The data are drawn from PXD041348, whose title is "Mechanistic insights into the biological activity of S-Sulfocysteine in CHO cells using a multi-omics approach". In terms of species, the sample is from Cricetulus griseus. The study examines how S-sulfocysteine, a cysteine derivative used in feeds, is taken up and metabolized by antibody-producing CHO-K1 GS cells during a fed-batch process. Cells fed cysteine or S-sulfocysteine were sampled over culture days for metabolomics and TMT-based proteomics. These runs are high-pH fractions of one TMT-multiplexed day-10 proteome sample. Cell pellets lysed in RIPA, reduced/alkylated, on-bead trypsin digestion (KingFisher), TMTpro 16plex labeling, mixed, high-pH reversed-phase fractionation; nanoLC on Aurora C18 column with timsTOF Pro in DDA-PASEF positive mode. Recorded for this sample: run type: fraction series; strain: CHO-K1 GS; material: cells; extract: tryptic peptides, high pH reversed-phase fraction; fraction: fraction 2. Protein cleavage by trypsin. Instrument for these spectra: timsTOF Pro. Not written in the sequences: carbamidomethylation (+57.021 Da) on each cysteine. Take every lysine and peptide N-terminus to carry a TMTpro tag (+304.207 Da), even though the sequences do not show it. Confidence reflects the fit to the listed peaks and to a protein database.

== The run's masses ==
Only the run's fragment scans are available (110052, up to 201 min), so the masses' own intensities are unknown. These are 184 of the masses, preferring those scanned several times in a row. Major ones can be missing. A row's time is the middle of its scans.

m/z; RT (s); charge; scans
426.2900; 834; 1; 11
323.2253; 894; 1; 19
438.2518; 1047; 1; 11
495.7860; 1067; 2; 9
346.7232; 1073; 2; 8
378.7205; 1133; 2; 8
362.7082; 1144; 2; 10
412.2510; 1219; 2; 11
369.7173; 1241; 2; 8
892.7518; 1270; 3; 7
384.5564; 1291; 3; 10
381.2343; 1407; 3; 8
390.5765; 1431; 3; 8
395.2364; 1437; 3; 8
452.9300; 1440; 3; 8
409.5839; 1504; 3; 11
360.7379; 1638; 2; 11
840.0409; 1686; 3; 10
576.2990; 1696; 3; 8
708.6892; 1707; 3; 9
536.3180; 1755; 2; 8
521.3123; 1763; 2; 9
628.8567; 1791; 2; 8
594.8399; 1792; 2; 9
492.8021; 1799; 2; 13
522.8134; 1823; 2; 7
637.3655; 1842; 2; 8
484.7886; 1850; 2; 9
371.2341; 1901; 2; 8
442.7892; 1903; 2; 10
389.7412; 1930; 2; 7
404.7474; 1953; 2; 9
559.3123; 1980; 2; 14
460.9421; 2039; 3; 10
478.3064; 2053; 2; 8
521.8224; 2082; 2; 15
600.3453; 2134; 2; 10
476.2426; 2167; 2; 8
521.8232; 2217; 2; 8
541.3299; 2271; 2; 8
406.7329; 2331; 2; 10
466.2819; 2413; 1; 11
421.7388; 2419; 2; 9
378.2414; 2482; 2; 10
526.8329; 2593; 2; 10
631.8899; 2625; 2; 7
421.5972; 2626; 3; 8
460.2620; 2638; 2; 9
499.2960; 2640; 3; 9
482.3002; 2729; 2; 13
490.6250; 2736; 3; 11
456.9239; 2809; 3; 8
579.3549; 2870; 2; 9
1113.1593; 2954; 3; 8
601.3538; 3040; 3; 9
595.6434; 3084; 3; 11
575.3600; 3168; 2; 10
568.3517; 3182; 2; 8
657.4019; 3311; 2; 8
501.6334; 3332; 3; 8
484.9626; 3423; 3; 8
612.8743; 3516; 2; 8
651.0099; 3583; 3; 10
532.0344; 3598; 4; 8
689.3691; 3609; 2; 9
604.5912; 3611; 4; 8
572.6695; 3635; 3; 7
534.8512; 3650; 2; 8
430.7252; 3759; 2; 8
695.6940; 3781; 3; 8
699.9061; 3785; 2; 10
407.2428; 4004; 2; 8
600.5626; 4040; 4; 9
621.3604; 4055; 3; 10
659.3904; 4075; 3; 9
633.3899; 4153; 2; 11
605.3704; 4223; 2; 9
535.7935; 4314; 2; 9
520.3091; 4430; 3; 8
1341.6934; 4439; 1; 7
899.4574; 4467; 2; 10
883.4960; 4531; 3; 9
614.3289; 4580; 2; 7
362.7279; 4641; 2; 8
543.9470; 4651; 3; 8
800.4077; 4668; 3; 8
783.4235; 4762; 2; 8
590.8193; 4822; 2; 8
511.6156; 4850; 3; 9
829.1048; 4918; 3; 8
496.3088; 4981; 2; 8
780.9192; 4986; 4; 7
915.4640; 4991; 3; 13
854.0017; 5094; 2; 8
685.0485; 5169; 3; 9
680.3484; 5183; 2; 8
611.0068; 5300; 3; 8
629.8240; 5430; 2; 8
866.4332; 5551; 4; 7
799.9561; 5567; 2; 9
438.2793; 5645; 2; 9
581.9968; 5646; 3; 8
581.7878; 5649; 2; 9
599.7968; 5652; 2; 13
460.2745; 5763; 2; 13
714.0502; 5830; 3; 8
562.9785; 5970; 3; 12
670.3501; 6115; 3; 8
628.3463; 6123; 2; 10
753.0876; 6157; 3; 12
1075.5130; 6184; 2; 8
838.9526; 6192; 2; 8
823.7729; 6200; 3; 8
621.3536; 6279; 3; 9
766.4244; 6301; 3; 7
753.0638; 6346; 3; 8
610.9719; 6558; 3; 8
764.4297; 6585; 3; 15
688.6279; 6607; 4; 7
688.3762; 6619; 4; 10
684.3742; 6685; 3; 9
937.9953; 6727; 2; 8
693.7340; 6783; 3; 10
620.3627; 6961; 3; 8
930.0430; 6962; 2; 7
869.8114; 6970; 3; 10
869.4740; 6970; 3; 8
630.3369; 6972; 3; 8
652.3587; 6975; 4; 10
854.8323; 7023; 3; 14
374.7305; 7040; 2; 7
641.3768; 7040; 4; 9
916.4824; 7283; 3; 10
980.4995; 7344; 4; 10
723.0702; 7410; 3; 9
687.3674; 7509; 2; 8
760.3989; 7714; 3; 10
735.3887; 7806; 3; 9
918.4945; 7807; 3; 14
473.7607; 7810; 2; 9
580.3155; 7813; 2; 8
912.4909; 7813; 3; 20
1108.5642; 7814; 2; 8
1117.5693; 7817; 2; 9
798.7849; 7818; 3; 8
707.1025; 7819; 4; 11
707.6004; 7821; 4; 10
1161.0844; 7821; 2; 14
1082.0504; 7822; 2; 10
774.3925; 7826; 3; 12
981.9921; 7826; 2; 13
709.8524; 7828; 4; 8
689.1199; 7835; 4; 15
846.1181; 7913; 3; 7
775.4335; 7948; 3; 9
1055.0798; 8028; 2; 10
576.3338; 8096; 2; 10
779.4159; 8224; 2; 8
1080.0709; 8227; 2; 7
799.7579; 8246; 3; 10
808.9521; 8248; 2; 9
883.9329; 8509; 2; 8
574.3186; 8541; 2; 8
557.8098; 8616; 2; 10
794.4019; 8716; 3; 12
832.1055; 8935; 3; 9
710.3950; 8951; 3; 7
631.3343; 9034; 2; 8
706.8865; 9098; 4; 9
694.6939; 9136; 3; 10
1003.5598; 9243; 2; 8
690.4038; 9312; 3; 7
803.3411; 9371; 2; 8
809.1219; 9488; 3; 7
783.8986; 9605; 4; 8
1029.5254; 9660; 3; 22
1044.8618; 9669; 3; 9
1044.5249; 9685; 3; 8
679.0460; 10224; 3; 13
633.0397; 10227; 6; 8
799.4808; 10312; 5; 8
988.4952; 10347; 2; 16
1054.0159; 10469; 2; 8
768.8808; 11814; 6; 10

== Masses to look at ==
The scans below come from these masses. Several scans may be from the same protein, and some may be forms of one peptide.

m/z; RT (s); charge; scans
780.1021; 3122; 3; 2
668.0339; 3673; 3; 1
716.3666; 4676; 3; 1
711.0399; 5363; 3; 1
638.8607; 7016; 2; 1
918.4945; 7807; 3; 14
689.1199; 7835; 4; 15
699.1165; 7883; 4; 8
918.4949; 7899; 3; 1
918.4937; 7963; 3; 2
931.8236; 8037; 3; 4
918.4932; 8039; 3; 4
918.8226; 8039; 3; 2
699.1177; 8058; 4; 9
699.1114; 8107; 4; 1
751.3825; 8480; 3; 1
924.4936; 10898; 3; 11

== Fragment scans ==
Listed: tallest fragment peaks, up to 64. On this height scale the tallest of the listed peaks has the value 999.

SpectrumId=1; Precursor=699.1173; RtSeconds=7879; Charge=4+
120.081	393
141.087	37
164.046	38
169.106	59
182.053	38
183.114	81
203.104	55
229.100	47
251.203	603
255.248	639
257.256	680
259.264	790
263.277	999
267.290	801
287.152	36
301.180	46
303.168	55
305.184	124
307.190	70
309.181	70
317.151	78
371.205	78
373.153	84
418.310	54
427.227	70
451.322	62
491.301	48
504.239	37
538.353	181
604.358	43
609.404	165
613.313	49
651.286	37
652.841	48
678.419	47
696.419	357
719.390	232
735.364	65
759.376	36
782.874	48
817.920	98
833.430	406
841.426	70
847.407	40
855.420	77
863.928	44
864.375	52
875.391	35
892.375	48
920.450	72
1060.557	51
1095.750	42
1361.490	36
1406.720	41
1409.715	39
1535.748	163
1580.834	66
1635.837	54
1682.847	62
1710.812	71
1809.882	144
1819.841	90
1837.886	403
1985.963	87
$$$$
Assigned peaks: [(120.081, "imm. F"), (451.322, "y_1"), (538.353, "y_2"), (604.358, "b_3"), (678.419, "y_4-18"), (696.419, "y_4"), (719.390, "b_4"), (759.376, "y_11-18^2"), (817.920, "y_12^2"), (833.430, "b_5"), (1060.557, "b_7"), (1406.720, "y_10"), (1535.748, "y_11"), (1809.882, "a_14"), (1837.886, "b_14")]
ID: LGEDNINVVEGNEQFISASK, carrying a sodium ion in place of a proton (+21.982 Da) at an undetermined site (prob. 0.90)

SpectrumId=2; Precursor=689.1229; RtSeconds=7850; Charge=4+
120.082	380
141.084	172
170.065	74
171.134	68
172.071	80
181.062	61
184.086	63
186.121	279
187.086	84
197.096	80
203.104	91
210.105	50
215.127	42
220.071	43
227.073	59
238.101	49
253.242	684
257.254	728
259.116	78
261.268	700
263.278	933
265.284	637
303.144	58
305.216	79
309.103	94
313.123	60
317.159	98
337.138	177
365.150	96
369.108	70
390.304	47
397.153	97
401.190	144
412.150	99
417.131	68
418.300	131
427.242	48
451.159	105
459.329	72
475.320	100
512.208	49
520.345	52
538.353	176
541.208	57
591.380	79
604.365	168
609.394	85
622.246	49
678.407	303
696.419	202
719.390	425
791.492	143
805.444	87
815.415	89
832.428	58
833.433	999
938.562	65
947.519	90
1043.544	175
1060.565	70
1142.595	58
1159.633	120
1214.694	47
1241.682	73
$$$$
Compared with scan 1, this peptide measures about 39.98 Da lighter. Shared peaks include that scan's b_3, b_4, b_5, b_7 and y_2.
Assigned peaks: [(120.082, "imm. F"), (305.216, "intact tag"), (390.304, "a_1"), (418.300, "b_1"), (475.320, "b_2"), (520.345, "y_2-18"), (538.353, "y_2"), (591.380, "y_3-18"), (604.365, "b_3"), (609.394, "y_3"), (678.407, "y_4"), (719.390, "b_4"), (791.492, "y_5"), (805.444, "a_5"), (815.415, "b_5-18"), (833.433, "b_5"), (938.562, "y_6"), (1043.544, "b_7-17"), (1060.565, "b_7"), (1142.595, "b_8-17"), (1159.633, "b_8"), (1241.682, "b_9-17")]
ID: LGEDNINVVEGNEQFIS[-18.0106]ASK (prob. 0.80) or none of these (prob. 0.20)

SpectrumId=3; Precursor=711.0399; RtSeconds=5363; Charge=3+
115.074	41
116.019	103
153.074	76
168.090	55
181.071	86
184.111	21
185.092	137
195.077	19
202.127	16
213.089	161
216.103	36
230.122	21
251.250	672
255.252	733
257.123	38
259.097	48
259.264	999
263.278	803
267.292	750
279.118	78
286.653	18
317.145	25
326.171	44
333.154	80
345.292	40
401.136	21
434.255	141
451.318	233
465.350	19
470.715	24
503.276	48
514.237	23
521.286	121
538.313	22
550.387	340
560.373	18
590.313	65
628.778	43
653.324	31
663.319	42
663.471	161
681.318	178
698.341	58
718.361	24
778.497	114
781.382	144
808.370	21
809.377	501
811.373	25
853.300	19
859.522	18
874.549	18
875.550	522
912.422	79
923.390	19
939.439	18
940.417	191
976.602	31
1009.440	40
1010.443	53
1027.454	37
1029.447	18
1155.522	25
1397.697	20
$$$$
Assigned peaks: [(317.145, "internal-SQT"), (326.171, "internal-PDI"), (434.255, "b_1"), (451.318, "y_1"), (503.276, "b_2-18"), (521.286, "b_2"), (550.387, "y_2"), (653.324, "a_3"), (663.471, "y_3"), (681.318, "b_3"), (778.497, "y_4"), (781.382, "a_4"), (809.377, "b_4"), (875.550, "y_5"), (912.422, "a_5"), (923.390, "b_5-17"), (940.417, "b_5"), (976.602, "y_6"), (1009.440, "b_6-18"), (1027.454, "b_6")]
ID: ESCQMSQTPDIVK (prob. 0.99)

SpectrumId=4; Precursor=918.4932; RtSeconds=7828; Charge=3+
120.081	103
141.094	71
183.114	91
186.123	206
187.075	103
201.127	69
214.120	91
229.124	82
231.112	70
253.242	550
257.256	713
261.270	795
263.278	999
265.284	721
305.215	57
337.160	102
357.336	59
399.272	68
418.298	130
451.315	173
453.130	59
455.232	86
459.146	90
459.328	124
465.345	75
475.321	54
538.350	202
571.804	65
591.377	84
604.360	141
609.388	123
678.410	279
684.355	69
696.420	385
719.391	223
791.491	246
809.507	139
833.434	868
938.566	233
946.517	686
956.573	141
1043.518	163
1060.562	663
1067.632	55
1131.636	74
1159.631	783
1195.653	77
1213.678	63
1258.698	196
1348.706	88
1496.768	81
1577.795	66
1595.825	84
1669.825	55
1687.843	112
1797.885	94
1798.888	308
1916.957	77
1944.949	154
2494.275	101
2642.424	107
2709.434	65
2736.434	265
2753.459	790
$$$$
Relative to scan 1, this peptide measures about 39.98 Da lighter. Recurring here: scan 1's b_3, b_4, b_5, b_7, y_1, y_2 and y_4. Moved by the same mass: that scan's b_14 to 1797.885.
Assigned peaks: [(120.081, "imm. F"), (186.123, "internal-NV-28"), (214.120, "internal-NV"), (305.215, "intact tag"), (418.298, "b_1"), (451.315, "y_1"), (475.321, "b_2"), (538.350, "y_2"), (591.377, "y_3-18"), (604.360, "b_3"), (609.388, "y_3"), (678.410, "y_4-18"), (684.355, "y_10-17^2"), (696.420, "y_4"), (719.391, "b_4"), (791.491, "y_5-18"), (809.507, "y_5"), (833.434, "b_5"), (938.566, "y_6-18"), (946.517, "b_6"), (956.573, "y_6"), (1043.518, "b_7-17"), (1060.562, "b_7"), (1131.636, "a_8"), (1159.631, "b_8"), (1195.653, "y_8-18"), (1213.678, "y_8"), (1258.698, "b_9"), (1577.795, "y_12-17"), (1669.825, "b_13"), (1797.885, "b_14"), (1916.957, "a_15"), (1944.949, "b_15"), (2753.459, "parent")]
ID: LGEDNINVVE[-18.0106]GNEQFISASK (prob. 0.70) or LGEDNINVVEGNE[-18.0106]QFISASK (prob. 0.15) or none of these (prob. 0.15)

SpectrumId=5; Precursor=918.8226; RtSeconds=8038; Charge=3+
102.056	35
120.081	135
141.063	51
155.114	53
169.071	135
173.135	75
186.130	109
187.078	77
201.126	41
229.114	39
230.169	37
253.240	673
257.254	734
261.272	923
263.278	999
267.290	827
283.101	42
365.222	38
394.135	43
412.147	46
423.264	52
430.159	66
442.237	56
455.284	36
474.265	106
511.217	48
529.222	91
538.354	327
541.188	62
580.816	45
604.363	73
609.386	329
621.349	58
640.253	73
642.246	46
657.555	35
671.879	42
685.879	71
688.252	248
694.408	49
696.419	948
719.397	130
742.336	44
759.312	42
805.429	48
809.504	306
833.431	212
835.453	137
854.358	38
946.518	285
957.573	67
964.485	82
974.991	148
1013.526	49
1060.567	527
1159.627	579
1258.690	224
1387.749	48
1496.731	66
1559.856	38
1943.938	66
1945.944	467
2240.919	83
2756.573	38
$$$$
Relative to scan 1, the neutral mass is about 38.99 Da lighter. Recurring here: scan 1's b_3, b_4, b_5, b_7, y_2 and y_4. Moved by the same mass: that scan's y_11 to 1496.731.
Assigned peaks: [(102.056, "imm. E"), (120.081, "imm. F"), (412.147, "internal-GN[-17.0265]EQ"), (538.354, "y_2"), (604.363, "b_3"), (609.386, "y_3"), (696.419, "y_4"), (719.397, "b_4"), (809.504, "y_5"), (833.431, "b_5"), (946.518, "b_6"), (1060.567, "b_7"), (1159.627, "b_8"), (1258.690, "b_9"), (1387.749, "b_10"), (1496.731, "y_11"), (1945.944, "b_15")]
ID: LGEDNINVVEGN[-17.0265]EQFISASK (prob. 0.50) or LGEDNINVVEGNEQ[-17.0265]FISASK (prob. 0.20) or none of these (prob. 0.30)

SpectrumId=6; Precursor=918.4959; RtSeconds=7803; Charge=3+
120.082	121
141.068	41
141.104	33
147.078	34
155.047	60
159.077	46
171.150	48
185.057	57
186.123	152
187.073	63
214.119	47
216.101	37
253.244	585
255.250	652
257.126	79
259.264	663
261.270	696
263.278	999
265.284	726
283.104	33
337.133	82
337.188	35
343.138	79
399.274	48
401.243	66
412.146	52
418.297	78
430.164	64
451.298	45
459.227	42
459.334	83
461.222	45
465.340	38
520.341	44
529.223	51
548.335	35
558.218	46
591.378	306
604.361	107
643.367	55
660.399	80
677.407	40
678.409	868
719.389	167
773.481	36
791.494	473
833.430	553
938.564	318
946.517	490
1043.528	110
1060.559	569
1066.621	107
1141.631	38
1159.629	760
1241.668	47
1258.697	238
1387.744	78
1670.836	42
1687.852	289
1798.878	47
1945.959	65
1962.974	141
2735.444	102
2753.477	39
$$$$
Relative to scan 1, the neutral mass is about 39.97 Da lighter. Shared peaks include that scan's b_3, b_4, b_5 and b_7.
Assigned peaks: [(120.082, "imm. F"), (159.077, "internal-SA"), (186.123, "internal-NV-28"), (187.073, "internal-GE"), (214.119, "internal-NV"), (418.297, "b_1"), (520.341, "y_2"), (591.378, "y_3"), (604.361, "b_3"), (660.399, "y_4-18"), (678.409, "y_4"), (719.389, "b_4"), (773.481, "y_5-18"), (791.494, "y_5"), (833.430, "b_5"), (938.564, "y_6"), (946.517, "b_6"), (1043.528, "b_7-17"), (1060.559, "b_7"), (1066.621, "y_7"), (1159.629, "b_8"), (1241.668, "b_9-17"), (1258.697, "b_9"), (1387.744, "b_10"), (1687.852, "b_13"), (1798.878, "b_14-17"), (1945.959, "b_15-17"), (1962.974, "b_15")]
ID: LGEDNINVVEGNEQFISAS[-18.0106]K (prob. 0.90)

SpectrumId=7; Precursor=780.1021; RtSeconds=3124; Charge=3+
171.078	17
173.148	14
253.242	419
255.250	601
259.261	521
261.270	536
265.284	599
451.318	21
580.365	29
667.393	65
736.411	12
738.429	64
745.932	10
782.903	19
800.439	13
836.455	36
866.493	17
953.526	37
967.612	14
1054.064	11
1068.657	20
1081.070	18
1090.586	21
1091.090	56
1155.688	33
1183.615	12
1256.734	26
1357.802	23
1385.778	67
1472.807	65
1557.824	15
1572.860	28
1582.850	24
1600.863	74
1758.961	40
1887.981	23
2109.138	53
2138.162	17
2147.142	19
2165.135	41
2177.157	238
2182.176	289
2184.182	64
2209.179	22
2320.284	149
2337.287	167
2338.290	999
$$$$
Assigned peaks: [(451.318, "y_1"), (580.365, "y_2"), (667.393, "y_3"), (738.429, "y_4"), (836.455, "b_10^2"), (866.493, "y_5"), (953.526, "y_6"), (967.612, "b_3"), (1068.657, "b_4"), (1155.688, "b_5"), (1183.615, "y_8"), (1256.734, "b_6"), (1385.778, "b_7"), (1472.807, "b_8"), (1582.850, "b_9-18"), (1600.863, "b_9"), (1758.961, "b_11"), (1887.981, "b_12"), (2338.290, "parent")]
ID: KTETSTESQASEK (prob. 0.90)

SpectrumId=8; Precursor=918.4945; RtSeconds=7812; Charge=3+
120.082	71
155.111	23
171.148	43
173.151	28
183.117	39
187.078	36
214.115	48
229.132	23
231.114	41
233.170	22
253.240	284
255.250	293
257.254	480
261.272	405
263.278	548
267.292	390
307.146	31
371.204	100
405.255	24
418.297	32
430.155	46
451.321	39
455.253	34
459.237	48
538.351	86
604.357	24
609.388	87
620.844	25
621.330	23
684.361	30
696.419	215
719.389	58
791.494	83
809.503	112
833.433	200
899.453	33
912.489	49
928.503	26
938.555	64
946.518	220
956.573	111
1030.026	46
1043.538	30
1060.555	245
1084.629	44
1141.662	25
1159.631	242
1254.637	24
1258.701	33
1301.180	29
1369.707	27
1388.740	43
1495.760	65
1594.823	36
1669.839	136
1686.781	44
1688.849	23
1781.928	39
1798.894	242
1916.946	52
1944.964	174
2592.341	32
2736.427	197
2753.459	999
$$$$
The same precursor as scan 6 and at about the same time. A modification may sit on another residue here, which would move the fragments between the two sites. Recurring here: scan 6's b_1, b_3, b_4, b_5, b_6, b_7, b_8 and b_9.
Assigned peaks: [(120.082, "imm. F"), (405.255, "y_5^2"), (418.297, "b_1"), (451.321, "y_1"), (538.351, "y_2"), (604.357, "b_3"), (609.388, "y_3"), (684.361, "y_10-17^2"), (696.419, "y_4"), (719.389, "b_4"), (791.494, "y_5-18"), (809.503, "y_5"), (833.433, "b_5"), (912.489, "parent-18^3"), (928.503, "b_6-18"), (938.555, "y_6-18"), (946.518, "b_6"), (956.573, "y_6"), (1043.538, "b_7-17"), (1060.555, "b_7"), (1084.629, "y_7"), (1159.631, "b_8"), (1258.701, "b_9"), (1369.707, "b_10"), (1495.760, "y_11"), (1594.823, "y_12"), (1669.839, "b_13"), (1944.964, "b_15"), (2753.459, "parent")]
ID: LGEDNINVVE[-18.0106]GNEQFISASK (prob. 0.65) or LGEDNINVVEGNE[-18.0106]QFISASK (prob. 0.25)

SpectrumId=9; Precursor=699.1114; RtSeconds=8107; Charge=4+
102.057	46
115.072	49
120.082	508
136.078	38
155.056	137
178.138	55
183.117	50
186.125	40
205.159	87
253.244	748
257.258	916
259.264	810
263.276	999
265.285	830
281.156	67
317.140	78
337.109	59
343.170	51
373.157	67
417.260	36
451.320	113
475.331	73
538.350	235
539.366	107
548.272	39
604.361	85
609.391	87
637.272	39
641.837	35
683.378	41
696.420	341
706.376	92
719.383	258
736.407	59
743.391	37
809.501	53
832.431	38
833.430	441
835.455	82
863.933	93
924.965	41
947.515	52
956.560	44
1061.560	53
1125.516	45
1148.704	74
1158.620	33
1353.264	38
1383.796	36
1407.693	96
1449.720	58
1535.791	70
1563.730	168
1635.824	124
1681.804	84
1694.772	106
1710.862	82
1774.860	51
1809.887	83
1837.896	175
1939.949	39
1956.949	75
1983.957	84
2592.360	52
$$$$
The same precursor as scan 1, but 4 min later. A modification may sit on another residue here, which would move the fragments between the two sites. The peaks in common include scan 1's b_3, b_4, b_5, b_14, y_1, y_2 and y_4.
Assigned peaks: [(120.082, "imm. F"), (451.320, "y_1"), (538.350, "y_2"), (604.361, "b_3"), (609.391, "y_3"), (696.420, "y_4"), (719.383, "b_4"), (809.501, "y_5"), (833.430, "b_5"), (956.560, "y_6"), (1449.720, "b_11-17"), (1563.730, "b_12-17"), (1809.887, "a_14"), (1837.896, "b_14")]
ID: LGEDNINVVEGNEQFISASK plus a sodium ion in place of a proton (+21.982 Da), site not determined (prob. 0.90)

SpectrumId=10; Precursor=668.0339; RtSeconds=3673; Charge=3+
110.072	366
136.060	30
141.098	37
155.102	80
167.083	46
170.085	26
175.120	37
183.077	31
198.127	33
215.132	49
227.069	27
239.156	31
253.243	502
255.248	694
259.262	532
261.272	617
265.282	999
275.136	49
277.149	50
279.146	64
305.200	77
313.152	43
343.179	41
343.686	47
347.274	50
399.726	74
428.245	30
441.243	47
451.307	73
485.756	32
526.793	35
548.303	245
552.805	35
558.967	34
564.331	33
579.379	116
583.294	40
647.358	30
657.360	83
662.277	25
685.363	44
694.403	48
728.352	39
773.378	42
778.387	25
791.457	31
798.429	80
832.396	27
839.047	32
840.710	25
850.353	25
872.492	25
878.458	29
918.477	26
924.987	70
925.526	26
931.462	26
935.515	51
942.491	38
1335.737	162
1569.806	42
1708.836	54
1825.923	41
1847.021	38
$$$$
Assigned peaks: [(110.072, "imm. H"), (343.179, "b_3^2"), (399.726, "b_4^2"), (441.243, "b_5-18^2"), (548.303, "b_2"), (579.379, "y_2"), (657.360, "a_3"), (685.363, "b_3"), (694.403, "y_3"), (791.457, "y_4"), (798.429, "b_4"), (918.477, "y_6-17"), (935.515, "y_6")]
ID: ENHLTAPSGPDQK (prob. 0.99)

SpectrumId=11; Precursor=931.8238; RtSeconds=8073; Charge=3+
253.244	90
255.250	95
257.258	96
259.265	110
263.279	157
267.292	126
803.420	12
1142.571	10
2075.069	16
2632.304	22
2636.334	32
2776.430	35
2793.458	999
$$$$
Assigned peaks: [(2075.069, "y_16"), (2793.458, "parent")]
ID: LGEDNINVVEGNEQFISASK with a sodium ion in place of a proton (+21.982 Da) (unlocalised) (prob. 0.40) or none of these (prob. 0.60)

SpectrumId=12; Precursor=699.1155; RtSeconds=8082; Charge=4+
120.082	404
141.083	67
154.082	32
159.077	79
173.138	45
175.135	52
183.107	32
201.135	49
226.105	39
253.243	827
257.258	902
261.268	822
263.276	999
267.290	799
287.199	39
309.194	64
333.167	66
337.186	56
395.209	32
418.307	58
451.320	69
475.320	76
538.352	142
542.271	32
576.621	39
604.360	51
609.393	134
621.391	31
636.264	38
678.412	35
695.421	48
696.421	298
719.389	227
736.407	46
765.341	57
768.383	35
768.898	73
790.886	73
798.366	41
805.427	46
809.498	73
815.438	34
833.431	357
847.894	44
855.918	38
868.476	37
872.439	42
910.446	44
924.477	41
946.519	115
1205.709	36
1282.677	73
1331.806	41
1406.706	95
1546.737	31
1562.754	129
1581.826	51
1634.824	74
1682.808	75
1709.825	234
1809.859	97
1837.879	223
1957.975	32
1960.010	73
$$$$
Same precursor as scan 1, but 3 min later. Recurring here: that scan's b_3, b_4, b_5, b_14, y_1, y_2, y_4 and y_10.
Assigned peaks: [(120.082, "imm. F"), (451.320, "y_1"), (475.320, "b_2"), (538.352, "y_2"), (604.360, "b_3"), (609.393, "y_3"), (678.412, "y_4-18"), (696.421, "y_4"), (719.389, "b_4"), (768.383, "y_11^2"), (809.498, "y_5"), (833.431, "b_5"), (924.477, "y_14^2"), (946.519, "b_6"), (1406.706, "y_10"), (1634.824, "y_12"), (1709.825, "b_13"), (1837.879, "b_14")]
ID: LGEDNINVVEGNEQFISASK, carrying a sodium ion in place of a proton (+21.982 Da) at an undetermined site (prob. 0.90)

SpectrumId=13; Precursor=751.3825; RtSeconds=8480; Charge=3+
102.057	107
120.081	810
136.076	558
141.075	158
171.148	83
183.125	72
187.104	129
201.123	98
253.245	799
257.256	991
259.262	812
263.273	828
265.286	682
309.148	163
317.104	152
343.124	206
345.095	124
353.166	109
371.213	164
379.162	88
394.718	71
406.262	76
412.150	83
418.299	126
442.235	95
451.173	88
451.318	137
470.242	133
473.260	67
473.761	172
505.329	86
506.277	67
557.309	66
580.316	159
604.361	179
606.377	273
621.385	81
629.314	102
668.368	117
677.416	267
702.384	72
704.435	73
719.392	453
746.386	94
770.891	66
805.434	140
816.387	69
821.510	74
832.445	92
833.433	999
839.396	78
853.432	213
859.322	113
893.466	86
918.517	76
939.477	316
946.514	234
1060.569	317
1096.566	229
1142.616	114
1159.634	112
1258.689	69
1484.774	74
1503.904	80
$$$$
Relative to scan 6, this peptide measures about 501.34 Da lighter. Recurring here: scan 6's b_1, b_3, b_4, b_5, b_6, b_7, b_8 and b_9.
Assigned peaks: [(120.081, "imm. F"), (418.299, "b_1"), (604.361, "b_3"), (719.392, "b_4"), (805.434, "a_5"), (833.433, "b_5"), (918.517, "a_6"), (946.514, "b_6"), (1060.569, "b_7"), (1142.616, "b_8-17"), (1159.634, "b_8"), (1258.689, "b_9")]
ID: LGEDNINVVEGNEQFISA (prob. 0.90)

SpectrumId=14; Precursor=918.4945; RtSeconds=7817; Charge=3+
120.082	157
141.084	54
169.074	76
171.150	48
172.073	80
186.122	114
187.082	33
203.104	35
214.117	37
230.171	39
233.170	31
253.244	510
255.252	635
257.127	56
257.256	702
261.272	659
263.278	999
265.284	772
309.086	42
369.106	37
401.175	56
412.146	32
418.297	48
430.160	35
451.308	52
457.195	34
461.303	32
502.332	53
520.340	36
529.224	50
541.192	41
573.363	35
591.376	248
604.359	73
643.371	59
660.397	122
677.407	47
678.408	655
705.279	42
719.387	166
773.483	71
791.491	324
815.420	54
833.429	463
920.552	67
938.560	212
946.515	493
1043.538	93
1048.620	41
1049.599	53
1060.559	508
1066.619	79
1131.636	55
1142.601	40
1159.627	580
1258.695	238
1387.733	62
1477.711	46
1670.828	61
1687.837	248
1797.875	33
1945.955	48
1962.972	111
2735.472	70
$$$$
Same precursor as scan 6 and at about the same time. Recurring here: that scan's b_13, b_15, y_2, y_3, y_4, y_5, y_6 and y_7.
Assigned peaks: [(120.082, "imm. F"), (172.073, "internal-GN"), (186.122, "internal-NV-28"), (214.117, "internal-NV"), (418.297, "b_1"), (502.332, "y_2-18"), (520.340, "y_2"), (573.363, "y_3-18"), (591.376, "y_3"), (604.359, "b_3"), (660.397, "y_4-18"), (678.408, "y_4"), (719.387, "b_4"), (773.483, "y_5-18"), (791.491, "y_5"), (815.420, "b_5-18"), (833.429, "b_5"), (920.552, "y_6-18"), (938.560, "y_6"), (946.515, "b_6"), (1043.538, "b_7-17"), (1049.599, "y_7-17"), (1060.559, "b_7"), (1066.619, "y_7"), (1131.636, "a_8"), (1142.601, "b_8-17"), (1159.627, "b_8"), (1258.695, "b_9"), (1387.733, "b_10"), (1670.828, "b_13-17"), (1687.837, "b_13"), (1797.875, "b_14-18"), (1945.955, "b_15-17"), (1962.972, "b_15")]
ID: LGEDNINVVEGNEQFISAS[-18.0106]K (prob. 0.90)

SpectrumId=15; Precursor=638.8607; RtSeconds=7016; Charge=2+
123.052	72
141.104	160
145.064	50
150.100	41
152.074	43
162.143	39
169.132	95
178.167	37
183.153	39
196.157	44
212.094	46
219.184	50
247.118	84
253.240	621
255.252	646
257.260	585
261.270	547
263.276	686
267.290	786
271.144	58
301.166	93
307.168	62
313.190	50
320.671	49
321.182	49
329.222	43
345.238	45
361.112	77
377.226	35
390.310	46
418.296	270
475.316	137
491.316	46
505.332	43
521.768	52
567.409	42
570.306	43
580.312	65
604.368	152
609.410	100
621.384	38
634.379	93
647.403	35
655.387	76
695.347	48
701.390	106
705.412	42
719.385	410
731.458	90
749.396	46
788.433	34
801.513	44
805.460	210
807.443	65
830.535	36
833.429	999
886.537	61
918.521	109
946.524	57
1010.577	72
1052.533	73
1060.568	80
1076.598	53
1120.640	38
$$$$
Relative to scan 13, the neutral mass is about 975.42 Da lighter. Recurring here: that scan's b_1, b_3, b_4, b_5, b_6 and b_7.
Assigned peaks: [(390.310, "a_1"), (418.296, "b_1"), (475.316, "b_2"), (604.368, "b_3"), (701.390, "b_4-18"), (719.385, "b_4"), (833.429, "b_5"), (918.521, "a_6"), (946.524, "b_6"), (1060.568, "b_7")]
ID: LGEDNINVV (prob. 0.90)

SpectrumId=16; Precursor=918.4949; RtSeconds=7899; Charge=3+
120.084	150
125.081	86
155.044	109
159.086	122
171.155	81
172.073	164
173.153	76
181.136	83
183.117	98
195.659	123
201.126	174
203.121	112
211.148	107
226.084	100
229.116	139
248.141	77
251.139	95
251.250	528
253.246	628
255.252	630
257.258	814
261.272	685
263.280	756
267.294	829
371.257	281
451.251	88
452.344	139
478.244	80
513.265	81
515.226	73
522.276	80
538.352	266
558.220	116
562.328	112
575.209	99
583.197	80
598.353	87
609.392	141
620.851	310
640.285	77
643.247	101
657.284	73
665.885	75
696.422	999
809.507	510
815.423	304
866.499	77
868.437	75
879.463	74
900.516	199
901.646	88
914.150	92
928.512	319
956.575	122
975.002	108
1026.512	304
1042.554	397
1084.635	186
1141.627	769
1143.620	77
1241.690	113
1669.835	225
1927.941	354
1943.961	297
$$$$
Assigned peaks: [(538.352, "y_2"), (609.392, "y_3"), (696.422, "y_4"), (809.507, "y_5"), (815.423, "b_5"), (900.516, "a_6"), (928.512, "b_6"), (956.575, "y_6"), (1042.554, "b_7"), (1084.635, "y_7"), (1141.627, "b_8"), (1669.835, "b_13"), (1927.941, "b_15-17")]
ID: LGED[-18.0106]NINVVEGNEQFISASK (prob. 0.45) or LGE[-18.0106]DNINVVEGNEQFISASK (prob. 0.40) or none of these (prob. 0.15)

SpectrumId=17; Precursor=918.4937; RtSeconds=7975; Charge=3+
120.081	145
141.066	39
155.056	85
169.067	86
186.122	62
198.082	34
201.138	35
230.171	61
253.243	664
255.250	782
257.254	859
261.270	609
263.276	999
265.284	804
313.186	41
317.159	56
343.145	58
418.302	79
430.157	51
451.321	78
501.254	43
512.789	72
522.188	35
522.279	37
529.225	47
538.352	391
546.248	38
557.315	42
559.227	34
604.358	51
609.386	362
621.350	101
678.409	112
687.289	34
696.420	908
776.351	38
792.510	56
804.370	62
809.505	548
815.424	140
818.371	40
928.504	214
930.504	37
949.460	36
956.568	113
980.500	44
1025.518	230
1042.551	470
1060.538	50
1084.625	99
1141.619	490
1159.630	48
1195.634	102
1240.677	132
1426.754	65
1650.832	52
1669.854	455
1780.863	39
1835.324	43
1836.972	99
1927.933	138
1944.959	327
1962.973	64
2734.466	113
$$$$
Against scan 9, the neutral mass is about 39.96 Da lighter. Shared peaks include that scan's b_3, y_1, y_2, y_3, y_4, y_5 and y_6.
Assigned peaks: [(120.081, "imm. F"), (313.186, "internal-NVV"), (418.302, "b_1"), (430.157, "internal-EGNE"), (451.321, "y_1"), (538.352, "y_2"), (604.358, "b_3"), (609.386, "y_3"), (678.409, "y_4-18"), (696.420, "y_4"), (809.505, "y_5"), (815.424, "b_5"), (928.504, "b_6"), (956.568, "y_6"), (1025.518, "b_7-17"), (1042.551, "b_7"), (1084.625, "y_7"), (1141.619, "b_8"), (1240.677, "b_9"), (1426.754, "b_11"), (1669.854, "b_13"), (1780.863, "b_14-17"), (1927.933, "b_15-17"), (1944.959, "b_15")]
ID: LGED[-18.0106]NINVVEGNEQFISASK (prob. 0.85) or none of these (prob. 0.15)

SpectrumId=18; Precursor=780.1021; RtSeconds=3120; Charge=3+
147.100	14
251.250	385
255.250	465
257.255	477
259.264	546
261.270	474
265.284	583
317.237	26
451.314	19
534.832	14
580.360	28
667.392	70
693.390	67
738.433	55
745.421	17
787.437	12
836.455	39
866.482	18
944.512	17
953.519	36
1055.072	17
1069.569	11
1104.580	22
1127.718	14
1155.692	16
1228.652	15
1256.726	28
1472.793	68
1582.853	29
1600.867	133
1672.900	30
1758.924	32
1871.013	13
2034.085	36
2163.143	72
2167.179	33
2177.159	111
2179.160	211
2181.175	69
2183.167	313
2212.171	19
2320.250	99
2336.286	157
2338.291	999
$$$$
The same precursor as scan 7 and at about the same time. Recurring here: that scan's b_10^2, b_11, y_1, y_2, y_3, y_4, y_5 and y_6.
Assigned peaks: [(451.314, "y_1"), (534.832, "b_4^2"), (580.360, "y_2"), (667.392, "y_3"), (693.390, "b_7^2"), (738.433, "y_4"), (836.455, "b_10^2"), (866.482, "y_5"), (944.512, "b_12^2"), (953.519, "y_6"), (1155.692, "b_5"), (1256.726, "b_6"), (1472.793, "b_8"), (1582.853, "b_9-18"), (1600.867, "b_9"), (1758.924, "b_11"), (2338.291, "parent")]
ID: KTETSTESQASEK (prob. 0.90)

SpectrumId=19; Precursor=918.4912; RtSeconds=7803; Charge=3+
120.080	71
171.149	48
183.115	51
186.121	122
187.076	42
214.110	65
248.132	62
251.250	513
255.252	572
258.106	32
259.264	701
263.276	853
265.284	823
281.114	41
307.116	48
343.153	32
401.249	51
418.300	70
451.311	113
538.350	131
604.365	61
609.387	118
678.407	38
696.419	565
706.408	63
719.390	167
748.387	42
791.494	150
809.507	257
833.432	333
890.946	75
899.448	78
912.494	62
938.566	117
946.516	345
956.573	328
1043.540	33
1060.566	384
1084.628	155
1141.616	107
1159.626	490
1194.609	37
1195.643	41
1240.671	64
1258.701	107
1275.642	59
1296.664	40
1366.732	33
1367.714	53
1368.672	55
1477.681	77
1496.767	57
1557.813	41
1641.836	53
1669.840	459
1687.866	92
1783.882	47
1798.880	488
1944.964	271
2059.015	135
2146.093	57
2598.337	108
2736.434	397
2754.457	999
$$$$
Same precursor as scan 17, but 3 min earlier. A modification may sit on another residue here, which would move the fragments between the two sites. The peaks in common include that scan's b_15, y_1, y_2, y_3, y_4, y_5, y_6 and y_7.
Assigned peaks: [(120.080, "imm. F"), (258.106, "internal-EQ"), (418.300, "b_1"), (451.311, "y_1"), (538.350, "y_2"), (604.365, "b_3"), (609.387, "y_3"), (678.407, "y_4-18"), (696.419, "y_4"), (719.390, "b_4"), (748.387, "y_11^2"), (791.494, "y_5-18"), (809.507, "y_5"), (833.432, "b_5"), (912.494, "parent-18^3"), (938.566, "y_6-18"), (946.516, "b_6"), (956.573, "y_6"), (1043.540, "b_7-17"), (1060.566, "b_7"), (1084.628, "y_7"), (1141.616, "b_8-18"), (1159.626, "b_8"), (1195.643, "y_8-18"), (1240.671, "b_9-18"), (1258.701, "b_9"), (1366.732, "y_10-18"), (1367.714, "y_10-17"), (1641.836, "a_13"), (1669.840, "b_13"), (1944.964, "b_15")]
ID: LGEDNINVVE[-18.0106]GNEQFISASK (prob. 0.60) or LGEDNINVVEGNE[-18.0106]QFISASK (prob. 0.25)

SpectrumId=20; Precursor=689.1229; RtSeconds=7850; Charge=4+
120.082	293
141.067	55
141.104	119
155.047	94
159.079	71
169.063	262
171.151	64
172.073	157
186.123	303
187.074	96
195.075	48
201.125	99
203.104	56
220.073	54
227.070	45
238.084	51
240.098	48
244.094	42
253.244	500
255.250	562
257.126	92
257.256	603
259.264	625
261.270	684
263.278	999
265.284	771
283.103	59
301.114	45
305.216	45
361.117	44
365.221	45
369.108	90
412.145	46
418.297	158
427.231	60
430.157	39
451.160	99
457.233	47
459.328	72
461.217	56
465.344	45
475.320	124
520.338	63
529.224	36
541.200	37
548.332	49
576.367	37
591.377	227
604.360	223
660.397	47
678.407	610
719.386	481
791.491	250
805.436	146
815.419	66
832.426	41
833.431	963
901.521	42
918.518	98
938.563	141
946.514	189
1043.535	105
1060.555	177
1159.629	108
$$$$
The same neutral mass as scan 14, in a different charge state. The peaks in common include scan 14's b_6, b_7, b_8, y_2, y_3, y_4, y_5 and y_6.
Assigned peaks: [(120.082, "imm. F"), (283.103, "internal-EGN-18"), (301.114, "internal-EGN"), (305.216, "intact tag"), (418.297, "b_1"), (430.157, "internal-EGNE"), (475.320, "b_2"), (520.338, "y_2"), (576.367, "a_3"), (591.377, "y_3"), (604.360, "b_3"), (660.397, "y_4-18"), (678.407, "y_4"), (719.386, "b_4"), (791.491, "y_5"), (805.436, "a_5"), (815.419, "b_5-18"), (833.431, "b_5"), (918.518, "a_6"), (938.563, "y_6"), (946.514, "b_6"), (1043.535, "b_7-17"), (1060.555, "b_7"), (1159.629, "b_8")]
ID: LGEDNINVVEGNEQFISAS[-18.0106]K (prob. 0.90)

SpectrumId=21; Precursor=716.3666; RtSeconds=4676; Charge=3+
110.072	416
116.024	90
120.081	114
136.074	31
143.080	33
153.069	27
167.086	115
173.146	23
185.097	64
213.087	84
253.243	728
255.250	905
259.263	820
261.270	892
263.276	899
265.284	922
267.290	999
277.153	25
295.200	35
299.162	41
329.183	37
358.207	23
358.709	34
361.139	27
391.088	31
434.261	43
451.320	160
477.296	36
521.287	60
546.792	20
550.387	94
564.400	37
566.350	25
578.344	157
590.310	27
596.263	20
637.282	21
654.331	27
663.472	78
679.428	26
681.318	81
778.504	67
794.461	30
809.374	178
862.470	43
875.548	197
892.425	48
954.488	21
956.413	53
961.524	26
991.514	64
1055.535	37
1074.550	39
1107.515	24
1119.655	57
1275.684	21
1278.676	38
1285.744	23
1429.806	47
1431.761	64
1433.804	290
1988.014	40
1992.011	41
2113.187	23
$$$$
Compared with scan 3, the neutral mass is about 15.98 Da heavier. Shared peaks include that scan's b_2, b_3, b_4, y_1, y_2, y_3, y_4 and y_5. Shifted by that mass: scan 3's b_5 to 956.413.
Assigned peaks: [(434.261, "b_1"), (451.320, "y_1"), (521.287, "b_2"), (550.387, "y_2"), (663.472, "y_3"), (681.318, "b_3"), (778.504, "y_4"), (809.374, "b_4"), (875.548, "y_5"), (956.413, "b_5")]
ID: ESCQM[+15.9949]SQTPDIVK (prob. 0.90)

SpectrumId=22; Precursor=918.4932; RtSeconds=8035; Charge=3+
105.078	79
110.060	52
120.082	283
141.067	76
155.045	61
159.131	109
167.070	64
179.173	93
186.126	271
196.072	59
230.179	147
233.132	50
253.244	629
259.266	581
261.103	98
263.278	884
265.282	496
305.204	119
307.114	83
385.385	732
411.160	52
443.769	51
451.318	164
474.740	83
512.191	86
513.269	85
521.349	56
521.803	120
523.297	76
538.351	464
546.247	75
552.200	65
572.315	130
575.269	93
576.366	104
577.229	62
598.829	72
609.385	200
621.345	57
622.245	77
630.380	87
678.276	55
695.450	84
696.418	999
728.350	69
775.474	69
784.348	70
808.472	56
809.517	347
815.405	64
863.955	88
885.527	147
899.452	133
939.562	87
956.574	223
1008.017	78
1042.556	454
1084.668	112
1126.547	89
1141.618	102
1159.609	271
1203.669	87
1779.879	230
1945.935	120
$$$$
Assigned peaks: [(120.082, "imm. F"), (305.204, "y_3^2"), (451.318, "y_1"), (538.351, "y_2"), (576.366, "a_3"), (598.829, "y_8-17^2"), (609.385, "y_3"), (696.418, "y_4"), (809.517, "y_5"), (939.562, "y_6-17"), (956.574, "y_6"), (1042.556, "b_7"), (1141.618, "b_8"), (1779.879, "b_14-18")]
ID: LGED[-18.0106]NINVVEGNEQFISASK (prob. 0.20) or LGE[-18.0106]DNINVVEGNEQFISASK (prob. 0.15) or none of these (prob. 0.65)

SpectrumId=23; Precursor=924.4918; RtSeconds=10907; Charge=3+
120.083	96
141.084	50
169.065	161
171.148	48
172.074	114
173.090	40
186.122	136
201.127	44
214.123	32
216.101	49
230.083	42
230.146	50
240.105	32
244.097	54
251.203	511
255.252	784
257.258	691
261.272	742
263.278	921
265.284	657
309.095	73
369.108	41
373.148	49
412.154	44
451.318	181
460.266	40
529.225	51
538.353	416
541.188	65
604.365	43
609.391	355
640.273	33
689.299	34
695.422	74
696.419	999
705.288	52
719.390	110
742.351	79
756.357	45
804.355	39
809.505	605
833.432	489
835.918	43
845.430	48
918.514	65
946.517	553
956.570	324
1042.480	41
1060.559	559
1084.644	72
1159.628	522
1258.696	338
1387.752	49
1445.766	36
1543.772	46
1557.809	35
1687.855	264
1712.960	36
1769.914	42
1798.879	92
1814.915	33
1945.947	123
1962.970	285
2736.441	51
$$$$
Against scan 6, this peptide measures about 17.99 Da heavier. Shared peaks include that scan's b_5, b_6, b_7, b_8, b_9, b_10, b_13 and b_15. Moved by the same mass: that scan's y_6 to 956.570.
Assigned peaks: [(120.083, "imm. F"), (451.318, "y_1"), (538.353, "y_2"), (604.365, "b_3"), (609.391, "y_3"), (696.419, "y_4"), (719.390, "b_4"), (809.505, "y_5"), (833.432, "b_5"), (946.517, "b_6"), (956.570, "y_6"), (1060.559, "b_7"), (1084.644, "y_7"), (1159.628, "b_8"), (1258.696, "b_9"), (1387.752, "b_10"), (1687.855, "b_13"), (1798.879, "b_14-17"), (1945.947, "b_15-17"), (1962.970, "b_15")]
ID: LGEDNINVVEGNEQFISASK (prob. 0.99)

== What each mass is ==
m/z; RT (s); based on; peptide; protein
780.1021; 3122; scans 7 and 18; KTETSTESQASEK; Cobl-like 1 (A0A8C2LUC7)
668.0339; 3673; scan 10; ENHLTAPSGPDQK; Cobl-like 1 (A0A8C2LUC7)
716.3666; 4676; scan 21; ESCQM[+15.9949]SQTPDIVK; Cobl-like 1 (A0A8C2LUC7)
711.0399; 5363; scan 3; ESCQMSQTPDIVK; Cobl-like 1 (A0A8C2LUC7)
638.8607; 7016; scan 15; LGEDNINVV; PRSS1 of Bos taurus, a contaminant
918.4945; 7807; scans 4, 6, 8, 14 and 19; LGEDNINVVEGNEQFISAS[-18.0106]K; PRSS1 of Bos taurus, a contaminant
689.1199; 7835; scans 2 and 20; LGEDNINVVEGNEQFISAS[-18.0106]K; PRSS1 of Bos taurus, a contaminant
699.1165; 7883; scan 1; LGEDNINVVEGNEQFISASK with a sodium ion in place of a proton (+21.982 Da); the site is not settled; PRSS1 of Bos taurus, a contaminant
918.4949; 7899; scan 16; LGED[-18.0106]NINVVEGNEQFISASK (site uncertain); PRSS1 of Bos taurus, a contaminant
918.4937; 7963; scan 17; LGED[-18.0106]NINVVEGNEQFISASK; PRSS1 of Bos taurus, a contaminant
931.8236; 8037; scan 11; LGEDNINVVEGNEQFISASK + a sodium ion in place of a proton (+21.982 Da) (site open) (only a guess); PRSS1 of Bos taurus, a contaminant, if the peptide is right
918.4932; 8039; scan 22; LGED[-18.0106]NINVVEGNEQFISASK (only a guess); PRSS1 of Bos taurus, a contaminant, if the peptide is right
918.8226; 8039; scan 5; LGEDNINVVEGN[-17.0265]EQFISASK (uncertain); PRSS1 of Bos taurus, a contaminant, if the peptide is right
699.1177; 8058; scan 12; LGEDNINVVEGNEQFISASK and a sodium ion in place of a proton (+21.982 Da), position not fixed by the fragments; PRSS1 of Bos taurus, a contaminant
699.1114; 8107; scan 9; LGEDNINVVEGNEQFISASK + a sodium ion in place of a proton (+21.982 Da) (site open); PRSS1 of Bos taurus, a contaminant
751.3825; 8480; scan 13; LGEDNINVVEGNEQFISA; PRSS1 of Bos taurus, a contaminant
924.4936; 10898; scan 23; LGEDNINVVEGNEQFISASK; PRSS1 of Bos taurus, a contaminant

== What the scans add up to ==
- Scans 1, 4, 6, 8, 9, 12, 13, 14, 15, 16, 17, 19, 20 and 23: 3 peptides of Serine protease 1 (PRSS1, P00760, Bos taurus), a common contaminant. These scans cover residues 73-92 of its 246 residues. Scans 2, 5, 11 and 22 may belong here too.
- Scans 3, 7, 10, 18 and 21: 3 peptides of Cobl-like 1 (A0A8C2LUC7). These scans cover residues 233-245, 590-602 and 627-639 of its 1243 residues.